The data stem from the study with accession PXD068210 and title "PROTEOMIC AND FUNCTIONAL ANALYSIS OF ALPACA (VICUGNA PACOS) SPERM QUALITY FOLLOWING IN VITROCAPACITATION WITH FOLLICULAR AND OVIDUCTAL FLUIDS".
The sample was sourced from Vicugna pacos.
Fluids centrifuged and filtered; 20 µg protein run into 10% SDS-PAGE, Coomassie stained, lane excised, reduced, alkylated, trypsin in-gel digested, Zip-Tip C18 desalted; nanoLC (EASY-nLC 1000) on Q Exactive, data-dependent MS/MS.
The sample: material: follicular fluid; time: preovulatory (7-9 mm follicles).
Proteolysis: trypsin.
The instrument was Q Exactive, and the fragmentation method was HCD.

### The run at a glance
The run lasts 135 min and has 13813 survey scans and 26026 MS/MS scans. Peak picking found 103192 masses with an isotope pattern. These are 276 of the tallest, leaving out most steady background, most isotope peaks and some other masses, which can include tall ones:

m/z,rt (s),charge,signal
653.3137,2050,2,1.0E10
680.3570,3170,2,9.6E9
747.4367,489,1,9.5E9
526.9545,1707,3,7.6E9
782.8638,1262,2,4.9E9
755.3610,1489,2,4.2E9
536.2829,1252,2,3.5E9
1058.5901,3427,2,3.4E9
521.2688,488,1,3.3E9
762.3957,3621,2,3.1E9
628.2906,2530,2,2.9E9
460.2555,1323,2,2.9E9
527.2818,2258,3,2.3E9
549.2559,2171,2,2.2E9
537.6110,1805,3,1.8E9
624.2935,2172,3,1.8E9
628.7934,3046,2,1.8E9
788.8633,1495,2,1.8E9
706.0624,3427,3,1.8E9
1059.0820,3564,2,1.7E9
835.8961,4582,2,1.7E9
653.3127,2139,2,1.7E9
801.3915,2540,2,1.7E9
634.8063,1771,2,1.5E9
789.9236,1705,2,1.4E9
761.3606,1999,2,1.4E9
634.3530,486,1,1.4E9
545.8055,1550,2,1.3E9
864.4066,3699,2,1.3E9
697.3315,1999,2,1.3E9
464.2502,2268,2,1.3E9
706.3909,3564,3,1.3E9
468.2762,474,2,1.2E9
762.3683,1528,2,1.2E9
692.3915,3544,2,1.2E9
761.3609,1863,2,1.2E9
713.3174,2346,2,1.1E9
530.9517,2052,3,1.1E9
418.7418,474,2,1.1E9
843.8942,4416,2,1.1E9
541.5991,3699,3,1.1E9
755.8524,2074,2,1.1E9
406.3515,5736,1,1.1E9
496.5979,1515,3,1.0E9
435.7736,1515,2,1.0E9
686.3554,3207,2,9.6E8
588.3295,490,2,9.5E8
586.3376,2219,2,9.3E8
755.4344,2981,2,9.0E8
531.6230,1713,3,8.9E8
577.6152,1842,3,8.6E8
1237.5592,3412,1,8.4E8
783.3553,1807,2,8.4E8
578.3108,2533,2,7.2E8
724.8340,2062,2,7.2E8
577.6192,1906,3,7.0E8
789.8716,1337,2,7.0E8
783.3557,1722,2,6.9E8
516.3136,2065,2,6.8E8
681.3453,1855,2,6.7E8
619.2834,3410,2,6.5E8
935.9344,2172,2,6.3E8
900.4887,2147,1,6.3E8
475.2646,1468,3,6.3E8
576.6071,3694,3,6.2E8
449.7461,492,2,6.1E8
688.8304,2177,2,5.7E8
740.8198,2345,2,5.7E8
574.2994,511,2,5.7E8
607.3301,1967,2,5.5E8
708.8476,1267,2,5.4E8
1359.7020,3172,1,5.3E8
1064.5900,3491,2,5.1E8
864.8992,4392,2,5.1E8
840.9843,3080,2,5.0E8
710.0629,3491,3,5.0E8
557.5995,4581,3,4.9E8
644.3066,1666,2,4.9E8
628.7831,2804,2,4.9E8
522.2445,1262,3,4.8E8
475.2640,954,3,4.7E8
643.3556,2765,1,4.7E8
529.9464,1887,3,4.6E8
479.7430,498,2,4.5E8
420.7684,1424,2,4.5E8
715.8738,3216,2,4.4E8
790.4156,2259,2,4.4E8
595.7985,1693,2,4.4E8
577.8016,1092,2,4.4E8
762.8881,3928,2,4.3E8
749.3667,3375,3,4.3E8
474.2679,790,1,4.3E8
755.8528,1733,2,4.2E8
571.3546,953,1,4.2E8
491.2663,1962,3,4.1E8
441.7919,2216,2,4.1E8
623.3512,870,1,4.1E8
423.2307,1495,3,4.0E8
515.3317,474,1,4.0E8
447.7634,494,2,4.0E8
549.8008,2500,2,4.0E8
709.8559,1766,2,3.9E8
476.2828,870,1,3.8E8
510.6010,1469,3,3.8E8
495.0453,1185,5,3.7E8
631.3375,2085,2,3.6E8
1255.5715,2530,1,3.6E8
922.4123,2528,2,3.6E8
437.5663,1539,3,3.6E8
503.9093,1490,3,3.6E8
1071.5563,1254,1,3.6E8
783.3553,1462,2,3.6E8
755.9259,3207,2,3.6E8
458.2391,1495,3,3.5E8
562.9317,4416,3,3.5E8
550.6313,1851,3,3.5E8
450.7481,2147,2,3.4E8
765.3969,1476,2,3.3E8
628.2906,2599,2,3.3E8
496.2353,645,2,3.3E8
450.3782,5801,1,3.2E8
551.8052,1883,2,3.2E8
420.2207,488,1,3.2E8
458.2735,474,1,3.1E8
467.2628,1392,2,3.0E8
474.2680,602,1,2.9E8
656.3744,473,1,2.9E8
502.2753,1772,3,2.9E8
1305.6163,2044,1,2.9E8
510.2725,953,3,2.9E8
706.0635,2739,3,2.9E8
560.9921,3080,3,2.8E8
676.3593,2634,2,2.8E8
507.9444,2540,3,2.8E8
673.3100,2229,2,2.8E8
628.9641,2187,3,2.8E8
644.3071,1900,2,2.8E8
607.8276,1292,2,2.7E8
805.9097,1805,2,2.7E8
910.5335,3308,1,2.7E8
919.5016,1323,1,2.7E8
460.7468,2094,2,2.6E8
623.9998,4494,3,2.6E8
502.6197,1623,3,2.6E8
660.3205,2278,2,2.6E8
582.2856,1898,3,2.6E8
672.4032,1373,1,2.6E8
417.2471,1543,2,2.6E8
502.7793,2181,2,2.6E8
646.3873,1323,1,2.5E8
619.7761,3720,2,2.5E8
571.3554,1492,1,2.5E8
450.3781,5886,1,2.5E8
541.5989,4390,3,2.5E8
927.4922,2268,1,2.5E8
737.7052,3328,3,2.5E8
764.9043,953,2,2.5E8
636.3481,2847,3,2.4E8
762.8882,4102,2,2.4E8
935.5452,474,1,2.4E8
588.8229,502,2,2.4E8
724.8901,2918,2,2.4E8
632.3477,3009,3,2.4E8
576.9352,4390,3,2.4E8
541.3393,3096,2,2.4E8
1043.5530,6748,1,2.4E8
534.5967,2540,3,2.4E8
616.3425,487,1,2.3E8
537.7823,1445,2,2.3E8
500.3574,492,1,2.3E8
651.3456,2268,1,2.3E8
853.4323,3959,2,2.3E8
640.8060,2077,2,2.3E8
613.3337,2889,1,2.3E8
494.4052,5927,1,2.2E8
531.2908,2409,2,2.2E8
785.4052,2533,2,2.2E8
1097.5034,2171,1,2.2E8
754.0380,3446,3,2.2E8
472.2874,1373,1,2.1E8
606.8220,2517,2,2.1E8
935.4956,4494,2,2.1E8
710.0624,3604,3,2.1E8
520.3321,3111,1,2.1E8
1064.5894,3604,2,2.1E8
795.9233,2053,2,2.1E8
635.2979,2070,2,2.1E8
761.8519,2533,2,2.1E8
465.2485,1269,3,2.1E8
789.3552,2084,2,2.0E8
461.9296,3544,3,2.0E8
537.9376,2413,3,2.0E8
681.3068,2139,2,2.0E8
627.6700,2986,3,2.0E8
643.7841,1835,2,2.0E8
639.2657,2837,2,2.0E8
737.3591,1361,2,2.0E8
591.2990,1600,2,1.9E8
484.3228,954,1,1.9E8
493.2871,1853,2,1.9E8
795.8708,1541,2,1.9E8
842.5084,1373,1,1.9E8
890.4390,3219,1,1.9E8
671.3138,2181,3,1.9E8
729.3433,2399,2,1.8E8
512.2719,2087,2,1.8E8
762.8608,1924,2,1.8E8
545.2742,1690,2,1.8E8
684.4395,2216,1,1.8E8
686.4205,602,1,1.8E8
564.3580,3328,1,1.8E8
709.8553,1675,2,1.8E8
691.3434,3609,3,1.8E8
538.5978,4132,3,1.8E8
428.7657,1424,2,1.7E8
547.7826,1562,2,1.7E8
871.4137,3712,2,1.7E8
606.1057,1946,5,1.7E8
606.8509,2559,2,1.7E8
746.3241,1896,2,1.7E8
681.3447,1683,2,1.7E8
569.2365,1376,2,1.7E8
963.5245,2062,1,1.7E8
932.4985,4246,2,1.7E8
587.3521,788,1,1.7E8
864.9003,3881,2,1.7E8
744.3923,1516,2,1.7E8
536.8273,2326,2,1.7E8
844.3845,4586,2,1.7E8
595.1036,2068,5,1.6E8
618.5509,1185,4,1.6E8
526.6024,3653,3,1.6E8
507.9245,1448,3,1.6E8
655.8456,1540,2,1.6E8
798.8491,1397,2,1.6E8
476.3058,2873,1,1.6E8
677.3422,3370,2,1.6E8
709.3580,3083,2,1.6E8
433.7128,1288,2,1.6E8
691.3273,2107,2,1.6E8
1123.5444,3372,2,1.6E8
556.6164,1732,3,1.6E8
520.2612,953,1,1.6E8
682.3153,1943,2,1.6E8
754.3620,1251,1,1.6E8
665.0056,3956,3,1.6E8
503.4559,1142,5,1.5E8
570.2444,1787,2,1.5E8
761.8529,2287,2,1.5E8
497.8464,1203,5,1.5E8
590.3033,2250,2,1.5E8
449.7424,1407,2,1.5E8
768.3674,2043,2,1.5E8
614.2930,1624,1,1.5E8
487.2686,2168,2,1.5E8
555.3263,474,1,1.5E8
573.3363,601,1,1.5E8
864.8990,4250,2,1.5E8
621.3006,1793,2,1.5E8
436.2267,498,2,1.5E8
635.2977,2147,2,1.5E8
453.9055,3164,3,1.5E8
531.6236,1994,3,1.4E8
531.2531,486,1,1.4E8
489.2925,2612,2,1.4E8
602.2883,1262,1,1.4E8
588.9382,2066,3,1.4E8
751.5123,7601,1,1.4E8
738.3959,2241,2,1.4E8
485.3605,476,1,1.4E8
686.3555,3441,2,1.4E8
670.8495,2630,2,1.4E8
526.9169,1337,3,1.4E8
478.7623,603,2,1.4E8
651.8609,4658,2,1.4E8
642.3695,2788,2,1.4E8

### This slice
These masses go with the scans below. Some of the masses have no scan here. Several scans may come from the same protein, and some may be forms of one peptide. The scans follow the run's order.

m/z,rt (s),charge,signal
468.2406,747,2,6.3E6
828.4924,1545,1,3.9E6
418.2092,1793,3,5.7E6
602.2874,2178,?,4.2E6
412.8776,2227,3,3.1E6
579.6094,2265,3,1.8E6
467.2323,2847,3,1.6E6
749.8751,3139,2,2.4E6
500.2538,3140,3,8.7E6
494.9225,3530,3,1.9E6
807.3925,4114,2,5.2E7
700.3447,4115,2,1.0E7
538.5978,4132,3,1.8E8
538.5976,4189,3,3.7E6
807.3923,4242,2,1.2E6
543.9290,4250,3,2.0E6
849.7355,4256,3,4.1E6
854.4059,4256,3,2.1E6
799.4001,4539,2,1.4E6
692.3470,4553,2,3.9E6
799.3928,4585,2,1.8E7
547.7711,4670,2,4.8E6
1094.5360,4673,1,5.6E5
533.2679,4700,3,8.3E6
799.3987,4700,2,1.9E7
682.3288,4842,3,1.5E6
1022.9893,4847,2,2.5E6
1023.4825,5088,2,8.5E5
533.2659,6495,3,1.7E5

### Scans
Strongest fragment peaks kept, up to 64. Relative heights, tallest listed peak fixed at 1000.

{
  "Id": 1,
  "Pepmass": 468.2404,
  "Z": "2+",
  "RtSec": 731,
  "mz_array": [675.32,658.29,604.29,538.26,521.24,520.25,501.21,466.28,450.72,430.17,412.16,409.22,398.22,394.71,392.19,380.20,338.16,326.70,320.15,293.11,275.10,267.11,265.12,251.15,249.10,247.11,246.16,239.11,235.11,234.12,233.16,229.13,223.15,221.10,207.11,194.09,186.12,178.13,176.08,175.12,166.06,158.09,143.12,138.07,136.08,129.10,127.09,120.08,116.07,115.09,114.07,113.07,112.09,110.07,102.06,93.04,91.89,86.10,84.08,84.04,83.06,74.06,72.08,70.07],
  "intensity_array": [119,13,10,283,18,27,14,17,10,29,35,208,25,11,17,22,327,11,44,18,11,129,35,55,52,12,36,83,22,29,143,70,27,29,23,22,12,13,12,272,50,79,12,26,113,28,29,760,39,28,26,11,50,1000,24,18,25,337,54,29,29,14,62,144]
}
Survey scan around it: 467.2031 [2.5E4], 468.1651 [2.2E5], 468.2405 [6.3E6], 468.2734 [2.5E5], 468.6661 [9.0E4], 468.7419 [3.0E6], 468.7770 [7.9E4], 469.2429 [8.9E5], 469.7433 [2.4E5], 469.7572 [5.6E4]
Explained peaks: 175.12: y1 +R; 246.16: y2 +A; 409.22: y3 +Y; 538.26: y4 +E; 675.32: y5 +H; 338.16: y5^2+; 394.71: y6^2+ +L; 398.22: b3 +FLH; 158.09: y1-NH3; 229.13: y2-NH3; 392.19: y3-NH3; 520.25: y4-H2O; 658.29: y5-NH3; 233.16: a2; 207.11: int. YA-CO; 223.15: int. LH-CO; 235.11: int. YA; 239.11: int. HE-CO; 249.10: int. HE-H2O; 251.15: int. LH; 265.12: int. EY-CO; 267.11: int. HE; 275.10: int. EY-H2O; 293.11: int. EY; 412.16: int. HEY-H2O; 430.17: int. HEY; 501.21: int. HEYA; 84.04: immonium E-H2O; 86.10: immonium L/I; 102.06: immonium E; 110.07: immonium H; 112.09: immonium R-NH3; 120.08: immonium F; 136.08: immonium Y
Suggested sequence: FLHEYAR 99%
From: Albumin (ALB, A0A6I9IHM8)

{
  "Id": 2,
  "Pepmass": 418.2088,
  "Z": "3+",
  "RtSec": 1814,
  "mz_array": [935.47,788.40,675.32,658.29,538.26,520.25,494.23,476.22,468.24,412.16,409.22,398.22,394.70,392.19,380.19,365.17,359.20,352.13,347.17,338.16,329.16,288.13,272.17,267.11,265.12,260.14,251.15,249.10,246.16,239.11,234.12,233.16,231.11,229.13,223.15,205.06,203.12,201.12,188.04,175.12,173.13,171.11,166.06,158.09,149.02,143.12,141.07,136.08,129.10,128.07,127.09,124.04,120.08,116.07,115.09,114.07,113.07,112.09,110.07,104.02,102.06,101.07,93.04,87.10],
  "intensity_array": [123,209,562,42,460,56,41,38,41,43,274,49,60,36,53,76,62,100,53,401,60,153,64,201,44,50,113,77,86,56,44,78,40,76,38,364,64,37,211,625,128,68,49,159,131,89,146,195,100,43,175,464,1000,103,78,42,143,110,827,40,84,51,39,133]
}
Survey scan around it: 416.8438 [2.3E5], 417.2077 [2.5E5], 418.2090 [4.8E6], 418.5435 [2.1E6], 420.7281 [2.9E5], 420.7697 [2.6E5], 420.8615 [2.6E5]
Relative to scan 1, the neutral mass is about 317.14 Da heavier. Shared peaks include that scan's y1, y2, y3, y4, y5, y5^2+ and y6^2+.
Explained peaks: 175.12: y1 +R; 246.16: y2 +A; 409.22: y3 +Y; 538.26: y4 +E; 675.32: y5 +H; 338.16: y5^2+; 788.40: y6 +L; 394.70: y6^2+; 935.47: y7 +F; 468.24: y7^2+; 171.11: b2 +LG; 158.09: y1-NH3; 229.13: y2-NH3; 392.19: y3-NH3; 520.25: y4-H2O; 658.29: y5-NH3; 329.16: y5-H2O^2+; 143.12: a2; 205.06: int. GM(ox); 223.15: int. LH-CO; 239.11: int. HE-CO; 249.10: int. HE-H2O; 251.15: int. LH; 267.11: int. HE; 352.13: int. GM(ox)F; 380.19: int. LHE; 398.22: int. FLH; 102.06: immonium E; 110.07: immonium H; 112.09: immonium R-NH3; 120.08: immonium F; 136.08: immonium Y
Suggested sequence: LGM(ox)FLHEYAR 99%
From: Albumin (ALB, A0A6I9IHM8)

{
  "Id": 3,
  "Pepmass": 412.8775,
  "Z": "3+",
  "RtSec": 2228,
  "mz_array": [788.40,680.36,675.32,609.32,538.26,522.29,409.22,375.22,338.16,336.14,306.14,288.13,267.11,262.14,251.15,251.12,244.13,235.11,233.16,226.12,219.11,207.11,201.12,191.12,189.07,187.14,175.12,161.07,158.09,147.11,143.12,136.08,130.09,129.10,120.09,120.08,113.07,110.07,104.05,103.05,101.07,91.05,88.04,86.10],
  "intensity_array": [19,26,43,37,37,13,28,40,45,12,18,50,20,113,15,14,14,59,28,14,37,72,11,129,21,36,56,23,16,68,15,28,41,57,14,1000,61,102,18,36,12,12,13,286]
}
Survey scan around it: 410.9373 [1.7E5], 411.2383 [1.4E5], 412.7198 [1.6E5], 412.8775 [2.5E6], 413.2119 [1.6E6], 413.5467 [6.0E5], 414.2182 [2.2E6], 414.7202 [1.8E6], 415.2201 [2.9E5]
Relative to scan 2, this peptide measures about 15.99 Da lighter. Shared peaks include scan 2's y1, y3, y4, y5, y5^2+ and y6.
Explained peaks: 175.12: y1 +R; 409.22: y3 +YA; 538.26: y4 +E; 675.32: y5 +H; 338.16: y5^2+; 788.40: y6 +L; 158.09: y1-NH3; 143.12: a2; 161.07: int. GM-CO; 189.07: int. GM; 207.11: int. YA-CO; 235.11: int. YA; 251.15: int. LH; 267.11: int. HE; 336.14: int. GMF; 86.10: immonium L/I; 104.05: immonium M; 110.07: immonium H; 120.08: immonium F; 136.08: immonium Y
Suggested sequence: LGMFLHEYAR 85%
From: Albumin (ALB, A0A6I9IHM8)

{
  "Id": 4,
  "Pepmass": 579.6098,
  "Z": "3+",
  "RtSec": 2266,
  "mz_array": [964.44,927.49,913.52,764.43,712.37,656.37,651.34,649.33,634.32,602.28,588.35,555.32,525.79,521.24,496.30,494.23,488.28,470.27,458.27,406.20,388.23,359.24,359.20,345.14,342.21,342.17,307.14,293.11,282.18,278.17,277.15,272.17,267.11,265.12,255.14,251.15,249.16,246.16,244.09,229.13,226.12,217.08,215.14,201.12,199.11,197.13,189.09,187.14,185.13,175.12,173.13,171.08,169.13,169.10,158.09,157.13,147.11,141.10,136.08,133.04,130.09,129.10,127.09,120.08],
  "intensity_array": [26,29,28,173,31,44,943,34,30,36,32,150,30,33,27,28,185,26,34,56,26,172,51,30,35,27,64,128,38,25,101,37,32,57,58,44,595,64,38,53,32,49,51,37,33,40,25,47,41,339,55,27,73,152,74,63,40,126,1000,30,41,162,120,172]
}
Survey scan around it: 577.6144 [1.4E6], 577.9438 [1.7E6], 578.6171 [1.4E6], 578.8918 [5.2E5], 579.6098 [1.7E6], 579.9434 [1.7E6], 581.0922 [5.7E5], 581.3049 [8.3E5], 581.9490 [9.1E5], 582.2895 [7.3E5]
Explained peaks: 147.11: y1 +K; 307.14: y2 +C(cam); 521.24: y4 +DV; 649.33: y5 +K; 964.44: y8 +AED; 169.10: b2 +PA; 282.18: b3 +I; 129.10: y1-H2O; 130.09: y1-NH3; 141.10: a2; 120.08: immonium F; 133.04: immonium C(cam)
Suggested sequence: PAITDQFAEDKDVC(cam)K 90%
From: Albumin (ALB, A0A6I9IHM8)

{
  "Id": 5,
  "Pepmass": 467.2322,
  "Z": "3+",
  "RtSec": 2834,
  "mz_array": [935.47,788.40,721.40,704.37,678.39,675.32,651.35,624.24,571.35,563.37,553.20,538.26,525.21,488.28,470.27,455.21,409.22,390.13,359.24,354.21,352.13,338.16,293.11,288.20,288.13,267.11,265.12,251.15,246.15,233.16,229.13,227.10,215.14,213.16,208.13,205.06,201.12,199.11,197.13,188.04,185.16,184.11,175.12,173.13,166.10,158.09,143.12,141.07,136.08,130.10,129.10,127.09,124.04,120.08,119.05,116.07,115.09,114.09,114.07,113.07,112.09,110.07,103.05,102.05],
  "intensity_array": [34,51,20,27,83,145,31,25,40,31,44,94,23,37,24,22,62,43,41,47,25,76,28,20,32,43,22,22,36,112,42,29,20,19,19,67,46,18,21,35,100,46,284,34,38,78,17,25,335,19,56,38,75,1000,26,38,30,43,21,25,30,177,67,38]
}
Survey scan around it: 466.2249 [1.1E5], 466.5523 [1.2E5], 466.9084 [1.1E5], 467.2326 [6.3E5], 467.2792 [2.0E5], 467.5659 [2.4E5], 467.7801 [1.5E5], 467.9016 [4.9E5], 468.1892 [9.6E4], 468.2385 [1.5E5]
Against scan 2, the neutral mass is about 147.07 Da heavier. Shared peaks include scan 2's y1, y2, y3, y4, y5, y5^2+, y6 and y7.
Explained peaks: 175.12: y1 +R; 246.15: y2 +A; 409.22: y3 +Y; 538.26: y4 +E; 675.32: y5 +H; 338.16: y5^2+; 788.40: y6 +L; 935.47: y7 +F; 158.09: y1-NH3; 229.13: y2-NH3; 233.16: a2; 205.06: int. GM(ox); 251.15: int. LH; 265.12: int. EY-CO; 267.11: int. HE; 293.11: int. EY; 352.13: int. GM(ox)F; 102.05: immonium E; 110.07: immonium H; 112.09: immonium R-NH3; 120.08: immonium F; 136.08: immonium Y
Suggested sequence: FLGM(ox)FLHEYAR 99%
From: Albumin (ALB, A0A6I9IHM8)

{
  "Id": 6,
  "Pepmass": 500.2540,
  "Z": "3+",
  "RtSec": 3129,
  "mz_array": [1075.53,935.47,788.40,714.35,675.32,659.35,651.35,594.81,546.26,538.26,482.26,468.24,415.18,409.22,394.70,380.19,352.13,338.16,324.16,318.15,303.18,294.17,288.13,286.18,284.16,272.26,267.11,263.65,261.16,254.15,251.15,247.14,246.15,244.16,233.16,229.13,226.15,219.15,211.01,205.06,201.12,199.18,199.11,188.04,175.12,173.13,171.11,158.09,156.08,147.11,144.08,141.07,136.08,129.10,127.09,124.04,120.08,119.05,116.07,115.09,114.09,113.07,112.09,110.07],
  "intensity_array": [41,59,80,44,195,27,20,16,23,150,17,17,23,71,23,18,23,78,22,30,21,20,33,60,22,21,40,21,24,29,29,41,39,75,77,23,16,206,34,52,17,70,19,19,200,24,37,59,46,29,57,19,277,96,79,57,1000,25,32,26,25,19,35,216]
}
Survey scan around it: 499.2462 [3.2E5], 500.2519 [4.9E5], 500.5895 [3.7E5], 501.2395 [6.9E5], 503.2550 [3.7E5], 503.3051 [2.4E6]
Compared with scan 5, the neutral mass is about 99.07 Da heavier. The peaks in common include scan 5's y1, y2, y3, y4, y5, y5^2+, y6 and y7.
Explained peaks: 175.12: y1 +R; 246.15: y2 +A; 409.22: y3 +Y; 538.26: y4 +E; 675.32: y5 +H; 338.16: y5^2+; 788.40: y6 +L; 394.70: y6^2+; 935.47: y7 +F; 468.24: y7^2+; 247.14: b2 +VF; 158.09: y1-NH3; 1075.53: y9-CH4SO; 229.13: b2-H2O; 219.15: a2; 171.11: int. LG; 205.06: int. GM(ox); 233.16: int. FL-CO; 251.15: int. LH; 261.16: int. FL; 267.11: int. HE; 318.15: int. LGM(ox); 352.13: int. GM(ox)F; 380.19: int. LHE; 110.07: immonium H; 112.09: immonium R-NH3; 120.08: immonium F; 136.08: immonium Y
Suggested sequence: VFLGM(ox)FLHEYAR 99%
From: Albumin (ALB, A0A6I9IHM8)

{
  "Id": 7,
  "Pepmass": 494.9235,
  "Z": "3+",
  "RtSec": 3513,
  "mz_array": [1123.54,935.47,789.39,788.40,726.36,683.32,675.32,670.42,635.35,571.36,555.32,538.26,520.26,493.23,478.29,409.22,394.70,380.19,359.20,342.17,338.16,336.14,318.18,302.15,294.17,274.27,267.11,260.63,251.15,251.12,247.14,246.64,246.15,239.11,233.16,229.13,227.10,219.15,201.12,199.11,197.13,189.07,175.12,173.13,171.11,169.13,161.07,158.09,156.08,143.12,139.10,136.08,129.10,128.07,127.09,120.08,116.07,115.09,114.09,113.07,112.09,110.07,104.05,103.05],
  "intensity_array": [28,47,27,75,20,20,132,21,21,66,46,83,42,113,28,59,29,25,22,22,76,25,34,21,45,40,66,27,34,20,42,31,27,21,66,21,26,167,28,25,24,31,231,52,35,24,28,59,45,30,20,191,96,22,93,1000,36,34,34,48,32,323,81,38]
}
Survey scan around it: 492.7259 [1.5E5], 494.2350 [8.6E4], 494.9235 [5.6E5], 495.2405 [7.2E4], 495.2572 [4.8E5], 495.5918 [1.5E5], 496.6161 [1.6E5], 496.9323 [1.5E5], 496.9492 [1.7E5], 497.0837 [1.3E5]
Compared with scan 6, the neutral mass is about 15.99 Da lighter. The peaks in common include that scan's y2, y3, y4, y5, y5^2+, y6, y6^2+ and y7.
Explained peaks: 175.12: y1 +R; 246.15: y2 +A; 409.22: y3 +Y; 538.26: y4 +E; 675.32: y5 +H; 338.16: y5^2+; 788.40: y6 +L; 394.70: y6^2+; 935.47: y7 +F; 1123.54: y9 +GM; 247.14: b2 +VF; 158.09: y1-NH3; 229.13: y2-NH3; 219.15: a2; 143.12: int. LG-CO; 161.07: int. GM-CO; 171.11: int. LG; 189.07: int. GM; 239.11: int. HE-CO; 251.15: int. LH; 267.11: int. HE; 302.15: int. LGM; 318.18: int. FLG; 336.14: int. GMF; 380.19: int. LHE; 104.05: immonium M; 110.07: immonium H; 112.09: immonium R-NH3; 120.08: immonium F; 136.08: immonium Y
Suggested sequence: VFLGMFLHEYAR 99%
From: Albumin (ALB, A0A6I9IHM8)

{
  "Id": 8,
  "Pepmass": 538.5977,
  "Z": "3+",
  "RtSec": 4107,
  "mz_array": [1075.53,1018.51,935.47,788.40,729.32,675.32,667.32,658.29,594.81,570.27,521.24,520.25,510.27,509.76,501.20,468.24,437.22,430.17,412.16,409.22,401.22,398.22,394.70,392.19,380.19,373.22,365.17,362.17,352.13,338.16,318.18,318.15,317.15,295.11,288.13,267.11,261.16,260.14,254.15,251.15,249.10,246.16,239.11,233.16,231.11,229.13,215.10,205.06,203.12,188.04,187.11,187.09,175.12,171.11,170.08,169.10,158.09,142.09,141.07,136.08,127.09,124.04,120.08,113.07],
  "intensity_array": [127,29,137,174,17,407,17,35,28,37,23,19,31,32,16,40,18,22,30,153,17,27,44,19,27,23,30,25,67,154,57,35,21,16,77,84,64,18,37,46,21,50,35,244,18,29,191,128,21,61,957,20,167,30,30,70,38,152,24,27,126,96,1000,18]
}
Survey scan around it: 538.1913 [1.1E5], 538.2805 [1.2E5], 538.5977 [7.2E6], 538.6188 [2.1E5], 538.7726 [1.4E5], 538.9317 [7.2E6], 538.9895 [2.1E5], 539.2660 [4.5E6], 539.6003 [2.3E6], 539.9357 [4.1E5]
Relative to scan 6, the neutral mass is about 115.03 Da heavier. Shared peaks include that scan's y2, y3, y5, y5^2+, y6, y6^2+, y7 and y7^2+. Shifted by that mass: that scan's b2 to 362.17 (b3 here).
Explained peaks: 175.12: y1 +R; 246.16: y2 +A; 409.22: y3 +Y; 675.32: y5 +HE; 338.16: y5^2+; 788.40: y6 +L; 394.70: y6^2+; 935.47: y7 +F; 468.24: y7^2+; 570.27: y9^2+ +GM(ox); 215.10: b2 +DV; 362.17: b3 +F; 158.09: y1-NH3; 229.13: y2-NH3; 392.19: y3-NH3; 520.25: y4-H2O; 658.29: y5-NH3; 1018.51: y8-CH4SO; 1075.53: y9-CH4SO; 187.11: a2; 171.11: int. LG; 205.06: int. GM(ox); 233.16: int. FL-CO; 239.11: int. HE-CO; 249.10: int. HE-H2O; 251.15: int. LH; 261.16: int. FL; 267.11: int. HE; 295.11: int. M(ox)F; 318.15: int. LGM(ox); 318.18: int. FLG; 352.13: int. GM(ox)F; 380.19: int. LHE; 398.22: int. FLH; 412.16: int. HEY-H2O; 430.17: int. HEY; 120.08: immonium F; 136.08: immonium Y
Suggested sequence: DVFLGM(ox)FLHEYAR 99%
From: Albumin (ALB, A0A6I9IHM8)

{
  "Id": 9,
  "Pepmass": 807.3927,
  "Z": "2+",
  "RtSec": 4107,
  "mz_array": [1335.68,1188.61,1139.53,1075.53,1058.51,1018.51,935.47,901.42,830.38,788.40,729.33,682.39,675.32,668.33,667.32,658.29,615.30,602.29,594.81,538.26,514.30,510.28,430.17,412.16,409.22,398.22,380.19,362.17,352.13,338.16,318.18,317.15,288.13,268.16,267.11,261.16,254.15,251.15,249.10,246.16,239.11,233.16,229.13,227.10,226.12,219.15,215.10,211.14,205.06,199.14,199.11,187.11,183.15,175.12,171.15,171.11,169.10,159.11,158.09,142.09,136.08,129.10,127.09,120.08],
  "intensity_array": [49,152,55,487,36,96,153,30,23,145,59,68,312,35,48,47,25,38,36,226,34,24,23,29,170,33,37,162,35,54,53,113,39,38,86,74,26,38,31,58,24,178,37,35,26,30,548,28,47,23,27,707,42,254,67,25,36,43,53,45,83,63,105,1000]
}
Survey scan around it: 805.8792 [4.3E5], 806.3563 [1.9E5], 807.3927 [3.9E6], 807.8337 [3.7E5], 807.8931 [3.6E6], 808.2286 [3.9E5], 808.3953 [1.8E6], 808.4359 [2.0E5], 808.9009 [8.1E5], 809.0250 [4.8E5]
Same neutral mass as scan 8, at another charge and at about the same time. The peaks in common include that scan's b2, b3, y1, y2, y3, y5, y6 and y7.
Explained peaks: 175.12: y1 +R; 246.16: y2 +A; 409.22: y3 +Y; 538.26: y4 +E; 675.32: y5 +H; 788.40: y6 +L; 935.47: y7 +F; 1139.53: y9 +GM(ox); 215.10: b2 +DV; 362.17: b3 +F; 158.09: y1-NH3; 229.13: y2-NH3; 658.29: y5-NH3; 1018.51: y8-CH4SO; 1075.53: y9-CH4SO; 1188.61: y10-CH4SO; 1335.68: y11-CH4SO; 1058.51: b9-H2O; 187.11: a2; 171.11: int. LG; 205.06: int. GM(ox); 233.16: int. FL-CO; 239.11: int. HE-CO; 249.10: int. HE-H2O; 251.15: int. LH; 261.16: int. FL; 267.11: int. HE; 318.18: int. FLG; 352.13: int. GM(ox)F; 380.19: int. LHE; 398.22: int. FLH; 412.16: int. HEY-H2O; 430.17: int. HEY; 120.08: immonium F; 136.08: immonium Y
Suggested sequence: DVFLGM(ox)FLHEYAR 99%
From: Albumin (ALB, A0A6I9IHM8)

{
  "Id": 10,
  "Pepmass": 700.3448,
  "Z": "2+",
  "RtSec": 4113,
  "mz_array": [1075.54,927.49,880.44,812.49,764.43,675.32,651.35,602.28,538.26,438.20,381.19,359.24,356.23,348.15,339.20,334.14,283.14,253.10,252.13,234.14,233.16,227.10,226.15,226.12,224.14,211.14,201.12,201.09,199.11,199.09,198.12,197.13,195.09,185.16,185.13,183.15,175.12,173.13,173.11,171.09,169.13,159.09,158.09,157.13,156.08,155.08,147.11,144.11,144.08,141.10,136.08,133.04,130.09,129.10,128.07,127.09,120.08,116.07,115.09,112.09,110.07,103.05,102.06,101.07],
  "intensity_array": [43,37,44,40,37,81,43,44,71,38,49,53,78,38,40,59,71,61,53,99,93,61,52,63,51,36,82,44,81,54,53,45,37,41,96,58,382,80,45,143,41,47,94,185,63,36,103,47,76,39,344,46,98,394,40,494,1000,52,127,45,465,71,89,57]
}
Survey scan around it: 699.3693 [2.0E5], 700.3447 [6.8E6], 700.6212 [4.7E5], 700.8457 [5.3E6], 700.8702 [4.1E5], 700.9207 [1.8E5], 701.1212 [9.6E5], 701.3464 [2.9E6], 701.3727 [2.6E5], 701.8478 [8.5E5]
Explained peaks: nothing assigned
Suggested sequence: unidentified

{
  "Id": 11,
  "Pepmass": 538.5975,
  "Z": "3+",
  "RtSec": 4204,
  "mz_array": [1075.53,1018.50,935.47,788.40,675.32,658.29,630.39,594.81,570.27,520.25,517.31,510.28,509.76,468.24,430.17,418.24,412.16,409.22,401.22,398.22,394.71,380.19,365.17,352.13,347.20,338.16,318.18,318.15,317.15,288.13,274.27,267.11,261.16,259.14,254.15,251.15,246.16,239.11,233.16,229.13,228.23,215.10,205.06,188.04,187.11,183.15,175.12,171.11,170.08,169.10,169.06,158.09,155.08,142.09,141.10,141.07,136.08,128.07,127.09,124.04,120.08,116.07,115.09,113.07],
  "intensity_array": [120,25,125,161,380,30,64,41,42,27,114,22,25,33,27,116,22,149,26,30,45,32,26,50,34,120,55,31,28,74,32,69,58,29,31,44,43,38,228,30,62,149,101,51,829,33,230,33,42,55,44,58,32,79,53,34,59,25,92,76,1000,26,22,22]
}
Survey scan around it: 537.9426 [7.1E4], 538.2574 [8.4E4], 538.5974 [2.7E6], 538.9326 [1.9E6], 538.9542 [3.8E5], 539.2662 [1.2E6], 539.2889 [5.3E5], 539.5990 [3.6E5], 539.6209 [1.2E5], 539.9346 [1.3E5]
Same neutral mass as scan 9, at another charge, but 2 min later. Recurring here: that scan's b2, y1, y2, y3, y5, y6 and y7.
Explained peaks: 175.12: y1 +R; 246.16: y2 +A; 409.22: y3 +Y; 675.32: y5 +HE; 338.16: y5^2+; 788.40: y6 +L; 394.71: y6^2+; 935.47: y7 +F; 468.24: y7^2+; 570.27: y9^2+ +GM(ox); 215.10: b2 +DV; 158.09: y1-NH3; 229.13: y2-NH3; 520.25: y4-H2O; 658.29: y5-NH3; 1018.50: y8-CH4SO; 1075.53: y9-CH4SO; 187.11: a2; 171.11: int. LG; 205.06: int. GM(ox); 233.16: int. FL-CO; 239.11: int. HE-CO; 251.15: int. LH; 261.16: int. FL; 267.11: int. HE; 318.15: int. LGM(ox); 318.18: int. FLG; 352.13: int. GM(ox)F; 380.19: int. LHE; 398.22: int. FLH; 412.16: int. HEY-H2O; 430.17: int. HEY; 120.08: immonium F; 136.08: immonium Y
Suggested sequence: DVFLGM(ox)FLHEYAR 99%
From: Albumin (ALB, A0A6I9IHM8)

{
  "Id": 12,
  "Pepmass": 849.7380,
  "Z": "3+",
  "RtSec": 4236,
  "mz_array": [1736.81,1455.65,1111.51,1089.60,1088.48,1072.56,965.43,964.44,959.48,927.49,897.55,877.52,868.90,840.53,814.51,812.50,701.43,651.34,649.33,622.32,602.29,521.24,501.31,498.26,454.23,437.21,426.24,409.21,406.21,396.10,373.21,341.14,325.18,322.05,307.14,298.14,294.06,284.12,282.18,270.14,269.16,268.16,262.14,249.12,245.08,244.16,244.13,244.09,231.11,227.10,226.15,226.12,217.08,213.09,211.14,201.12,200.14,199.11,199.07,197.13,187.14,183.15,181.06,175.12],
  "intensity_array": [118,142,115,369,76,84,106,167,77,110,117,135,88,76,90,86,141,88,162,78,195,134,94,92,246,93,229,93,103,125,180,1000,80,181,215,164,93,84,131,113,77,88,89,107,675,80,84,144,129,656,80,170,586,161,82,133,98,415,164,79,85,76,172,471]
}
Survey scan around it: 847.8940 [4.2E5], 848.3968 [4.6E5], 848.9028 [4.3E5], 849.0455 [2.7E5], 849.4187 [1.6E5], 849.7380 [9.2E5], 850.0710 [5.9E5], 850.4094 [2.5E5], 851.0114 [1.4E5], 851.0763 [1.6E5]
Against scan 4, this peptide measures about 810.38 Da heavier. The peaks in common include that scan's y2, y4, y5 and y8.
Explained peaks: 307.14: y2 +C(cam)K; 406.21: y3 +V; 521.24: y4 +D; 649.33: y5 +K; 964.44: y8 +AED; 1111.51: y9 +F; 1455.65: y12 +TDQ; 1736.81: y15 +PAI; 868.90: y15^2+; 245.08: b2 +DE; 437.21: b4-H2O; 217.08: a2; 282.18: int. LPA; 325.18: int. NLP; 341.14: int. PEN; 454.23: int. IPEN; 498.26: int. PAITD; 622.32: int. PENLPA
Suggested sequence: DEIPENLPAITDQFAEDKDVC(cam)K 90%
From: Albumin (ALB, A0A6I9IHM8)

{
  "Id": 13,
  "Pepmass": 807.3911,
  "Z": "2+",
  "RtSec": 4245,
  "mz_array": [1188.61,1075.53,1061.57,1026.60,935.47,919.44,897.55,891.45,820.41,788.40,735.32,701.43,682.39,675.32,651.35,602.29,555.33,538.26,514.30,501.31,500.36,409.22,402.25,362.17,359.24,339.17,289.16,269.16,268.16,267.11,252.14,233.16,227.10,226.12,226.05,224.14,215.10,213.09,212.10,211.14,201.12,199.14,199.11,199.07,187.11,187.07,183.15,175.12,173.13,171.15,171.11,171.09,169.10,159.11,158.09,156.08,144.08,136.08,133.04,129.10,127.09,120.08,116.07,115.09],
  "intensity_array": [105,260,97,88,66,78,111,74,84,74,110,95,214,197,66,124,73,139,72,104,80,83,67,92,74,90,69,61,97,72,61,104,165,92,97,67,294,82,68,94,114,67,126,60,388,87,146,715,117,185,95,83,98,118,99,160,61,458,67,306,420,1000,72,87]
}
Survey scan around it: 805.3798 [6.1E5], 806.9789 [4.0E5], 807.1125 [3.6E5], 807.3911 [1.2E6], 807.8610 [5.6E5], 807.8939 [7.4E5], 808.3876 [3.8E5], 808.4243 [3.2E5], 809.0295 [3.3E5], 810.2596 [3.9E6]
Same neutral mass as scan 11, in a different charge state. Shared peaks include that scan's b2, y1, y3, y5, y6 and y7.
Explained peaks: 175.12: y1 +R; 409.22: y3 +YA; 538.26: y4 +E; 675.32: y5 +H; 788.40: y6 +L; 935.47: y7 +F; 215.10: b2 +DV; 362.17: b3 +F; 158.09: y1-NH3; 1075.53: y9-CH4SO; 1188.61: y10-CH4SO; 187.11: a2; 120.08: immonium F; 136.08: immonium Y
Suggested sequence: DVFLGM(ox)FLHEYAR 99%
From: Albumin (ALB, A0A6I9IHM8)

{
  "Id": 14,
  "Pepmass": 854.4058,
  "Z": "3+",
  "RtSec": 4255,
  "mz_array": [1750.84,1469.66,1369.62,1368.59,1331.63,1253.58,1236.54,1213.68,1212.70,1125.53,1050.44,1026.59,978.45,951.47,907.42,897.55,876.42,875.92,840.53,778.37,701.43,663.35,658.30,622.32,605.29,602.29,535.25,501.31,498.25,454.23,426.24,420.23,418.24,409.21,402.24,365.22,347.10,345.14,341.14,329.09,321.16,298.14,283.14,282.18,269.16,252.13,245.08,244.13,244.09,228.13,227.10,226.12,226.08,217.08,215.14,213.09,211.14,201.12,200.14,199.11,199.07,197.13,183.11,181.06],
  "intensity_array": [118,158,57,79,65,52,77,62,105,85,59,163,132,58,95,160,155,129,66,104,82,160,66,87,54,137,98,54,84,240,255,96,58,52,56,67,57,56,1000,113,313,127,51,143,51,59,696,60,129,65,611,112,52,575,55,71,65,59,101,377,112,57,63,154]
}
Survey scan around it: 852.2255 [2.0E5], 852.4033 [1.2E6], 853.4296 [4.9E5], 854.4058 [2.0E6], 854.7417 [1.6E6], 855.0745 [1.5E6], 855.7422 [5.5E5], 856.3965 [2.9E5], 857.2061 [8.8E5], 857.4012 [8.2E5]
Relative to scan 12, this peptide measures about 14.00 Da heavier. Shared peaks include that scan's b2. Moved by the same mass: that scan's y3 to 420.23, y4 to 535.25, y5 to 663.35, y8 to 978.45, y9 to 1125.53.
Explained peaks: 321.16: y2 +C(pam)K; 420.23: y3 +V; 535.25: y4 +D; 663.35: y5 +K; 778.37: y6 +D; 907.42: y7 +E; 978.45: y8 +A; 1125.53: y9 +F; 1253.58: y10 +Q; 1368.59: y11 +D; 1469.66: y12 +T; 1750.84: y15 +PAI; 875.92: y15^2+; 245.08: b2 +DE; 1236.54: y10-NH3; 217.08: a2; 282.18: int. LPA; 341.14: int. PEN; 345.14: int. TDQ; 454.23: int. IPEN; 498.25: int. PAITD; 622.32: int. PENLPA; 876.42: y15^2+ iso1
Suggested sequence: DEIPENLPAITDQFAEDKDVC(pam)K 75%
From: Albumin (ALB, A0A6I9IHM8), if the peptide is right

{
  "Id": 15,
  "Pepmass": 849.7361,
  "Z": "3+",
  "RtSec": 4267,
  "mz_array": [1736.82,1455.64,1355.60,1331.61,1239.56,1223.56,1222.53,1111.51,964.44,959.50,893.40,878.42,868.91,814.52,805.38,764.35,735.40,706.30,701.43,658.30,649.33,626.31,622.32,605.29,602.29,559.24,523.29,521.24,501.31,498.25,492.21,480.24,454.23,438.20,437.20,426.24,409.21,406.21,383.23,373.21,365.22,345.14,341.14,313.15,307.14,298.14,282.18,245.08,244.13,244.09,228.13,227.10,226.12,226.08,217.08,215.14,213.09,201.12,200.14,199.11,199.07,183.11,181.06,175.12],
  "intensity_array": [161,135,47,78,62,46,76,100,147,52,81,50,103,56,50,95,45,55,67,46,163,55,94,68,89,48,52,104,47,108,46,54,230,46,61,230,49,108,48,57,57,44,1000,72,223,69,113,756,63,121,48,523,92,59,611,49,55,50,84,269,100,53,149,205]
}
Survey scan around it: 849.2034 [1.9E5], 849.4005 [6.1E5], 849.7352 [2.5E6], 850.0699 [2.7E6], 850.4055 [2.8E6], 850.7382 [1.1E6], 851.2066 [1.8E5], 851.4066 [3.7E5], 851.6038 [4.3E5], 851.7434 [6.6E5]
The same precursor as scan 12. Shared peaks include scan 12's y3, y4, y5, y8, y9, y12, y15 and y15^2+.
Explained peaks: 307.14: y2 +C(cam)K; 406.21: y3 +V; 521.24: y4 +D; 649.33: y5 +K; 893.40: y7 +ED; 964.44: y8 +A; 1111.51: y9 +F; 1239.56: y10 +Q; 1455.64: y12 +TD; 1736.82: y15 +PAI; 868.91: y15^2+; 245.08: b2 +DE; 438.20: y7-H2O^2+; 1222.53: y10-NH3; 437.20: b4-H2O; 217.08: a2; 282.18: int. LPA; 341.14: int. PEN; 345.14: int. TDQ; 383.23: int. PAIT; 454.23: int. IPEN; 492.21: int. TDQF; 498.25: int. PAITD; 622.32: int. PENLPA; 626.31: int. PAITDQ
Suggested sequence: DEIPENLPAITDQFAEDKDVC(cam)K 99%
From: Albumin (ALB, A0A6I9IHM8)

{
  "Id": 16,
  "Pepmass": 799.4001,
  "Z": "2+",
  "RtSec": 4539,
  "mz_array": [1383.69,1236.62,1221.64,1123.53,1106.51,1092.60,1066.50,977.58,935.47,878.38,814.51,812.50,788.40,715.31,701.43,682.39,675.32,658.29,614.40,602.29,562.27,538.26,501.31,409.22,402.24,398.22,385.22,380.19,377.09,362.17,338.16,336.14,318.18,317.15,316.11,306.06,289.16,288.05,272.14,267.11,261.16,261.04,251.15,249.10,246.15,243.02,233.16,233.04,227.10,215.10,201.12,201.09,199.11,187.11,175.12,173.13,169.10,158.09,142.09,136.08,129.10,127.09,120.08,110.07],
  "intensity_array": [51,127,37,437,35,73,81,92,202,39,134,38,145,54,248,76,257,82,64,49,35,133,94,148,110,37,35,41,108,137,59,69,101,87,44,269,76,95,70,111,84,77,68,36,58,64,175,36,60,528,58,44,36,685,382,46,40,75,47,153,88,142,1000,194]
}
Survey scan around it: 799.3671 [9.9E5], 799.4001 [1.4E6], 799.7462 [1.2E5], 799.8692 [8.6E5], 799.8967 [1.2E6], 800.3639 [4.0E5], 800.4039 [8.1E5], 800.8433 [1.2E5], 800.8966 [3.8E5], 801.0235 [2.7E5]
Against scan 13, this peptide measures about 15.98 Da lighter. Recurring here: scan 13's b2, b3, y1, y3, y4, y5, y6 and y7.
Explained peaks: 175.12: y1 +R; 246.15: y2 +A; 409.22: y3 +Y; 538.26: y4 +E; 675.32: y5 +H; 788.40: y6 +L; 935.47: y7 +F; 1066.50: y8 +M; 1123.53: y9 +G; 562.27: y9^2+; 1236.62: y10 +L; 1383.69: y11 +F; 215.10: b2 +DV; 362.17: b3 +F; 158.09: y1-NH3; 658.29: y5-NH3; 1106.51: y9-NH3; 187.11: a2; 233.16: int. FL-CO; 249.10: int. HE-H2O; 251.15: int. LH; 261.16: int. FL; 267.11: int. HE; 318.18: int. FLG; 336.14: int. GMF; 380.19: int. LHE; 398.22: int. FLH; 110.07: immonium H; 120.08: immonium F; 136.08: immonium Y
Suggested sequence: DVFLGMFLHEYAR 90%
From: Albumin (ALB, A0A6I9IHM8)

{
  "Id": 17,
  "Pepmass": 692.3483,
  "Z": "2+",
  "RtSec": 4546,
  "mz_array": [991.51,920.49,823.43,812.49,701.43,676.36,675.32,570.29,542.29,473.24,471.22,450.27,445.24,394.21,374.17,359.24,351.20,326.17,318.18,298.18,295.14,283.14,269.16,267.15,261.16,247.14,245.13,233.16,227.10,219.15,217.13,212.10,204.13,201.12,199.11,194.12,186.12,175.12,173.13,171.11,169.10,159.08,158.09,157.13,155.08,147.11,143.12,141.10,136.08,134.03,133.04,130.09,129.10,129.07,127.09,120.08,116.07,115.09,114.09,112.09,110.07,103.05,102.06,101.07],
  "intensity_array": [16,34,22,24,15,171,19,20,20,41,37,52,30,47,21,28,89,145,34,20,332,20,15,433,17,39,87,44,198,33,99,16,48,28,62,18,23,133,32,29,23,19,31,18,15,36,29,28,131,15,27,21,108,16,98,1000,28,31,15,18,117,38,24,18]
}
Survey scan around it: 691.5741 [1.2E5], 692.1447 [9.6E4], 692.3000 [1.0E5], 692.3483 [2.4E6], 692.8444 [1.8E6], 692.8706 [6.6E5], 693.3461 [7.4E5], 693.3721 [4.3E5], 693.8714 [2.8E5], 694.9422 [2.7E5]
Explained peaks: nothing assigned
Suggested sequence: no reliable match

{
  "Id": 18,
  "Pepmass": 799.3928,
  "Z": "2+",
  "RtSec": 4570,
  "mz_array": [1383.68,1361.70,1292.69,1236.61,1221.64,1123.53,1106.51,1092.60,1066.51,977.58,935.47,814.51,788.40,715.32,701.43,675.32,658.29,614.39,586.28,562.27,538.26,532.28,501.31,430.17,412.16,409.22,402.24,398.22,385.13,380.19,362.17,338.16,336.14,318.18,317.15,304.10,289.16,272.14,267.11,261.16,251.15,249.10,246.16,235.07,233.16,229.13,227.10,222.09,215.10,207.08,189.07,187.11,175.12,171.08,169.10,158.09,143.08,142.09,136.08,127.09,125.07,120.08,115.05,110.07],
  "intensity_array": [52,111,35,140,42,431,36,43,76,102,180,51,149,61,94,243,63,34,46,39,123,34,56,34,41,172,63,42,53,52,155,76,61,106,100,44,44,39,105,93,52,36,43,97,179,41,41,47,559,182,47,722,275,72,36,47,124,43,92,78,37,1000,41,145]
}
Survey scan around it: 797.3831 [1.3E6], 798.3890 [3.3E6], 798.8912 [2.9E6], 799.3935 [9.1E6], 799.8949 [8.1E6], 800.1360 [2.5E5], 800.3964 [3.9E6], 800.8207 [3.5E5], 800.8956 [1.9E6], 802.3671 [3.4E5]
Same precursor as scan 16. The peaks in common include scan 16's y5, y6, y7, y8, y9, y9^2+, y10 and y11.
Explained peaks: 175.12: y1 +R; 246.16: y2 +A; 409.22: y3 +Y; 538.26: y4 +E; 675.32: y5 +H; 788.40: y6 +L; 935.47: y7 +F; 1066.51: y8 +M; 1123.53: y9 +G; 562.27: y9^2+; 1236.61: y10 +L; 1383.68: y11 +F; 215.10: b2 +DV; 362.17: b3 +F; 532.28: b5 +LG; 158.09: y1-NH3; 229.13: y2-NH3; 658.29: y5-NH3; 1106.51: y9-NH3; 586.28: b10-H2O^2+; 187.11: a2; 189.07: int. GM; 233.16: int. FL-CO; 249.10: int. HE-H2O; 251.15: int. LH; 261.16: int. FL; 267.11: int. HE; 318.18: int. FLG; 336.14: int. GMF; 380.19: int. LHE; 398.22: int. FLH; 412.16: int. HEY-H2O; 430.17: int. HEY; 110.07: immonium H; 120.08: immonium F; 136.08: immonium Y
Suggested sequence: DVFLGMFLHEYAR 99%
From: Albumin (ALB, A0A6I9IHM8)

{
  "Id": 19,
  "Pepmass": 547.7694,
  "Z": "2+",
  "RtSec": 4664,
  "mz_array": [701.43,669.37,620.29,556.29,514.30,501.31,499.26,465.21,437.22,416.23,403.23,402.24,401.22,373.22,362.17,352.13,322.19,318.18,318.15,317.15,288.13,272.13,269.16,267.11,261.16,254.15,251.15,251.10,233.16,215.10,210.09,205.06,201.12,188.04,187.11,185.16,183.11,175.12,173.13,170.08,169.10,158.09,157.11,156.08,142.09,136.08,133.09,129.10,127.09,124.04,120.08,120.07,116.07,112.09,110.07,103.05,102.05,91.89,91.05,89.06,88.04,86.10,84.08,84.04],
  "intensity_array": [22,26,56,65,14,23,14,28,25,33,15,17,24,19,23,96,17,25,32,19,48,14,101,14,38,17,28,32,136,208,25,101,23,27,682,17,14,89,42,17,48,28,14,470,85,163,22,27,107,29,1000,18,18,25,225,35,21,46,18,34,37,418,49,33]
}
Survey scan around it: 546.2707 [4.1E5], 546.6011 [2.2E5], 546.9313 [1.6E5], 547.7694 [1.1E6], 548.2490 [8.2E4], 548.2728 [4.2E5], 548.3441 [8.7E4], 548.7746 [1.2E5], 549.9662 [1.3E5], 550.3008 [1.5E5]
Compared with scan 13, this peptide measures about 519.24 Da lighter. Shared peaks include scan 13's b2 and b3. Moved by the same mass: scan 13's y5 to 156.08 (y1 here), y6 to 269.16 (y2 here), y7 to 416.23 (y3 here).
Explained peaks: 156.08: y1 +H; 269.16: y2 +L; 416.23: y3 +F; 620.29: y5 +GM(ox); 215.10: b2 +DV; 362.17: b3 +F; 251.15: y2-H2O; 499.26: y4-CH4SO; 556.29: y5-CH4SO; 669.37: y6-CH4SO; 88.04: a1; 187.11: a2; 205.06: int. GM(ox); 233.16: int. FL-CO; 261.16: int. FL; 318.15: int. LGM(ox); 318.18: int. FLG; 352.13: int. GM(ox)F; 465.21: int. FLGM(ox); 86.10: immonium L/I; 110.07: immonium H; 120.08: immonium F
Suggested sequence: DVFLGM(ox)FLH 98%
From: Albumin (ALB, A0A6I9IHM8)

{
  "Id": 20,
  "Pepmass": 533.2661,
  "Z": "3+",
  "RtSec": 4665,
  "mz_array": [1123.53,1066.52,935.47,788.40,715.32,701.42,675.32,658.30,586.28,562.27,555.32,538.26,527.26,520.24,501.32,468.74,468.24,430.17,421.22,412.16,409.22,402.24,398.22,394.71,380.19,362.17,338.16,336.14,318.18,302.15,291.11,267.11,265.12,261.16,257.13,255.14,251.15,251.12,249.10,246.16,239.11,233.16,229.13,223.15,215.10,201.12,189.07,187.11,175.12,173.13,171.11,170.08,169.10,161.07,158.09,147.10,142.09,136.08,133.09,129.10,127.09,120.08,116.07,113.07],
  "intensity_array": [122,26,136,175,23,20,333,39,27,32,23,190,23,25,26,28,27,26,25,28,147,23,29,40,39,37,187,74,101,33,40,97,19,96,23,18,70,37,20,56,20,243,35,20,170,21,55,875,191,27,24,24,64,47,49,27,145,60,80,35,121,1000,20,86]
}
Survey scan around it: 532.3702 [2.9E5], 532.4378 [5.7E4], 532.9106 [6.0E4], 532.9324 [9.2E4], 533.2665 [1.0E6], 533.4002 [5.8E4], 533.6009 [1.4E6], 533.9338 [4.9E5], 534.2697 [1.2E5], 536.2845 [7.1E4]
Same neutral mass as scan 18, in a different charge state, but 2 min later. Shared peaks include that scan's y3, y4, y5, y6, y7, y8, y9 and y9^2+.
Explained peaks: 175.12: y1 +R; 246.16: y2 +A; 409.22: y3 +Y; 538.26: y4 +E; 675.32: y5 +H; 338.16: y5^2+; 788.40: y6 +L; 394.71: y6^2+; 935.47: y7 +F; 468.24: y7^2+; 1066.52: y8 +M; 1123.53: y9 +G; 562.27: y9^2+; 215.10: b2 +DV; 362.17: b3 +F; 158.09: y1-NH3; 229.13: y2-NH3; 658.30: y5-NH3; 187.11: a2; 527.26: prec-H2O^3+; 161.07: int. GM-CO; 171.11: int. LG; 189.07: int. GM; 223.15: int. LH-CO; 233.16: int. FL-CO; 239.11: int. HE-CO; 249.10: int. HE-H2O; 251.15: int. LH; 261.16: int. FL; 267.11: int. HE; 302.15: int. LGM; 318.18: int. FLG; 336.14: int. GMF; 380.19: int. LHE; 398.22: int. FLH; 412.16: int. HEY-H2O; 430.17: int. HEY; 120.08: immonium F; 136.08: immonium Y; 468.74: y7^2+ iso1
Suggested sequence: DVFLGMFLHEYAR 99%
From: Albumin (ALB, A0A6I9IHM8)

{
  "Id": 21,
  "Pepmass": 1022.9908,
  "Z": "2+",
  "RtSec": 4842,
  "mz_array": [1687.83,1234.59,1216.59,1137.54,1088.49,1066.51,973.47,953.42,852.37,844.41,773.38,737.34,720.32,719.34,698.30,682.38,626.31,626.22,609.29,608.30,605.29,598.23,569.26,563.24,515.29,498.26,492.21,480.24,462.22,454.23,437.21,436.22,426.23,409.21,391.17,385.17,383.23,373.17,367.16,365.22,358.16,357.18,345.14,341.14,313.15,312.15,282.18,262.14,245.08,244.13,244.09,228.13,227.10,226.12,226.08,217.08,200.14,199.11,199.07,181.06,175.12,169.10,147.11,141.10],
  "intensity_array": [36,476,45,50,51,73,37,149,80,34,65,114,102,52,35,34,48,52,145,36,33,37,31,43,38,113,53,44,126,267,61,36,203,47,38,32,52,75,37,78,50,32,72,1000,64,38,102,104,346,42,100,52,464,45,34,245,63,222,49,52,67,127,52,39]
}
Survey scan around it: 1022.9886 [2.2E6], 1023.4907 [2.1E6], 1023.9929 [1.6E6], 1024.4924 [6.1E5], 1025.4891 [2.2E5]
Relative to scan 15, this peptide measures about 502.22 Da lighter. Shared peaks include that scan's b2. Moved by the same mass: scan 15's y5 to 147.11 (y1 here), y8 to 462.22 (y4 here), y9 to 609.29 (y5 here), y10 to 737.34 (y6 here), y12 to 953.42 (y8 here).
Explained peaks: 147.11: y1 +K; 262.14: y2 +D; 462.22: y4 +AE; 609.29: y5 +F; 737.34: y6 +Q; 852.37: y7 +D; 953.42: y8 +T; 1066.51: y9 +I; 1137.54: y10 +A; 1234.59: y11 +P; 1687.83: y15; 844.41: y15^2+; 245.08: b2 +DE; 358.16: b3 +I; 698.30: b6 +PEN; 244.13: y2-H2O; 373.17: y3-H2O; 719.34: y6-H2O; 720.32: y6-NH3; 1216.59: y11-H2O; 437.21: b4-H2O; 217.08: a2; 282.18: int. LPA; 341.14: int. PEN; 345.14: int. TDQ; 357.18: int. ENL; 383.23: int. PAIT; 454.23: int. IPEN; 492.21: int. TDQF; 498.26: int. PAITD
Suggested sequence: DEIPENLPAITDQFAEDK 99%
From: Albumin (ALB, A0A6I9IHM8)

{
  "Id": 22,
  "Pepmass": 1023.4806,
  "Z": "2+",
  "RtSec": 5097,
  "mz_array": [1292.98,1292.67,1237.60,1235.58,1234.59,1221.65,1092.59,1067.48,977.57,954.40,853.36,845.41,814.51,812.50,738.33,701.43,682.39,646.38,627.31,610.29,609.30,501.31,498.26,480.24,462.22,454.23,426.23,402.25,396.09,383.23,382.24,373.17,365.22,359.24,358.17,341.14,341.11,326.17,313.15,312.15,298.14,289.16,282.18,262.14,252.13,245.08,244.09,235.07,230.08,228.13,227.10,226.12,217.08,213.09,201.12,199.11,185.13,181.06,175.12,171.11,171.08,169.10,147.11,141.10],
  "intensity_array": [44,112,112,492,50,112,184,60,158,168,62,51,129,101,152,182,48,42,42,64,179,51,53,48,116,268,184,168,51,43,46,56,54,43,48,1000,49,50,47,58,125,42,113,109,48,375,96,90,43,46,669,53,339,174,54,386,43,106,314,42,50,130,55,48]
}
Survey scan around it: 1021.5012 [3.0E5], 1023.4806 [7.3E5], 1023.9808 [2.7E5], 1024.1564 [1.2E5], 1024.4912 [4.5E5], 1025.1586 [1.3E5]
Against scan 21, the neutral mass is about 0.98 Da heavier. Recurring here: scan 21's b2, b3, y1, y2, y4 and y5. Moved by the same mass: that scan's y6 to 738.33, y7 to 853.36, y8 to 954.40, y9 to 1067.48, y11 to 1235.58.
Explained peaks: 147.11: y1 +K; 262.14: y2 +D; 462.22: y4 +AE; 609.30: y5 +F; 738.33: y6 +Q(deam); 853.36: y7 +D; 954.40: y8 +T; 1067.48: y9 +I; 1235.58: y11 +PA; 245.08: b2 +DE; 358.17: b3 +I; 373.17: y3-H2O; 217.08: a2; 282.18: int. LPA; 341.14: int. PEN; 383.23: int. PAIT; 498.26: int. PAITD
Suggested sequence: DEIPENLPAITDQ(deam)FAEDK 99%
From: Albumin (ALB, A0A6I9IHM8)

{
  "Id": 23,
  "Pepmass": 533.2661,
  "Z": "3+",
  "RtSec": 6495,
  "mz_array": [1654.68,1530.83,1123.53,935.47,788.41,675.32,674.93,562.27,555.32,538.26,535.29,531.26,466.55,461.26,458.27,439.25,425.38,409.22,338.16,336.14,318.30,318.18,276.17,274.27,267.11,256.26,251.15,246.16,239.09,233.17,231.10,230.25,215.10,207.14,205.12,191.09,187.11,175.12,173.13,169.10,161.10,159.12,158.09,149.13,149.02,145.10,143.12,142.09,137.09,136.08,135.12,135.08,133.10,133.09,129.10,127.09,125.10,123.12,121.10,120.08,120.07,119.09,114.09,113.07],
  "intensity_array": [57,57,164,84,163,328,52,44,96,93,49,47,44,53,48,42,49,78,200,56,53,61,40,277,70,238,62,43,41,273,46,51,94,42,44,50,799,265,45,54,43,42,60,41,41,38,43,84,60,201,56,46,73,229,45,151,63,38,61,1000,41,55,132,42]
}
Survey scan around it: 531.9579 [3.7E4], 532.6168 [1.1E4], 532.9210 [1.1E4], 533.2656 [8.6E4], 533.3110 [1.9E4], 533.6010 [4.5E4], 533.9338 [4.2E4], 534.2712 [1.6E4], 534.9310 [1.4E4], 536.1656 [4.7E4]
Same precursor as scan 20, but 30 min later. The peaks in common include scan 20's y3, y4, y5, y5^2+, y6, y7, y9 and y9^2+.
Explained peaks: 175.12: y1 +R; 246.16: y2 +A; 409.22: y3 +Y; 538.26: y4 +E; 675.32: y5 +H; 338.16: y5^2+; 788.41: y6 +L; 935.47: y7 +F; 1123.53: y9 +GM; 562.27: y9^2+; 215.10: b2 +DV; 158.09: y1-NH3; 187.11: a2; 251.15: int. LH; 267.11: int. HE; 318.18: int. FLG; 336.14: int. GMF; 120.08: immonium F; 136.08: immonium Y
Suggested sequence: DVFLGMFLHEYAR 99%
From: Albumin (ALB, A0A6I9IHM8)

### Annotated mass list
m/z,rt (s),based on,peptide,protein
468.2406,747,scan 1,FLHEYAR,ALB
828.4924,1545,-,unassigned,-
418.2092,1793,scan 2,LGM(ox)FLHEYAR,ALB
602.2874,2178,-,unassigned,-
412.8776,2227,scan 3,LGMFLHEYAR,ALB
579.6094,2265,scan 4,PAITDQFAEDKDVC(cam)K,ALB
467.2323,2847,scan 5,FLGM(ox)FLHEYAR,ALB
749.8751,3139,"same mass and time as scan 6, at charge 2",VFLGM(ox)FLHEYAR,ALB
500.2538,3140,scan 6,VFLGM(ox)FLHEYAR,ALB
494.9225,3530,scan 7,VFLGMFLHEYAR,ALB
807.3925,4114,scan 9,DVFLGM(ox)FLHEYAR,ALB
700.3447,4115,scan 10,unassigned,-
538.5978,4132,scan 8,DVFLGM(ox)FLHEYAR,ALB
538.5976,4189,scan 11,DVFLGM(ox)FLHEYAR,ALB
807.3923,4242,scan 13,DVFLGM(ox)FLHEYAR,ALB
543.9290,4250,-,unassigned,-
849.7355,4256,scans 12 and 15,DEIPENLPAITDQFAEDKDVC(cam)K,ALB
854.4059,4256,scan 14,DEIPENLPAITDQFAEDKDVC(pam)K (uncertain),"ALB, if the peptide is right"
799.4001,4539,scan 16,DVFLGMFLHEYAR,ALB
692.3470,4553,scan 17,unassigned,-
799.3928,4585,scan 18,DVFLGMFLHEYAR,ALB
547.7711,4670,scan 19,DVFLGM(ox)FLH,ALB
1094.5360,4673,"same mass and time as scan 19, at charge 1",DVFLGM(ox)FLH,ALB
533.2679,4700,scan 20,DVFLGMFLHEYAR,ALB
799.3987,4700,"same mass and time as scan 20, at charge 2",DVFLGMFLHEYAR,ALB
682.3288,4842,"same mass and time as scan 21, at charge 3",DEIPENLPAITDQFAEDK,ALB
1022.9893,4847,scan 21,DEIPENLPAITDQFAEDK,ALB
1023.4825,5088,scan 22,DEIPENLPAITDQ(deam)FAEDK,ALB
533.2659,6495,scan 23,DVFLGMFLHEYAR,ALB

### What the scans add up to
- Scans 1, 2, 3, 4, 5, 6, 7, 8, 9, 11, 12, 13, 15, 16, 18, 19, 20, 21, 22 and 23: 9 peptides of Albumin (ALB, A0A6I9IHM8). These scans cover residues 319-340 and 347-359 of its 607 residues. Scan 14 may belong here too.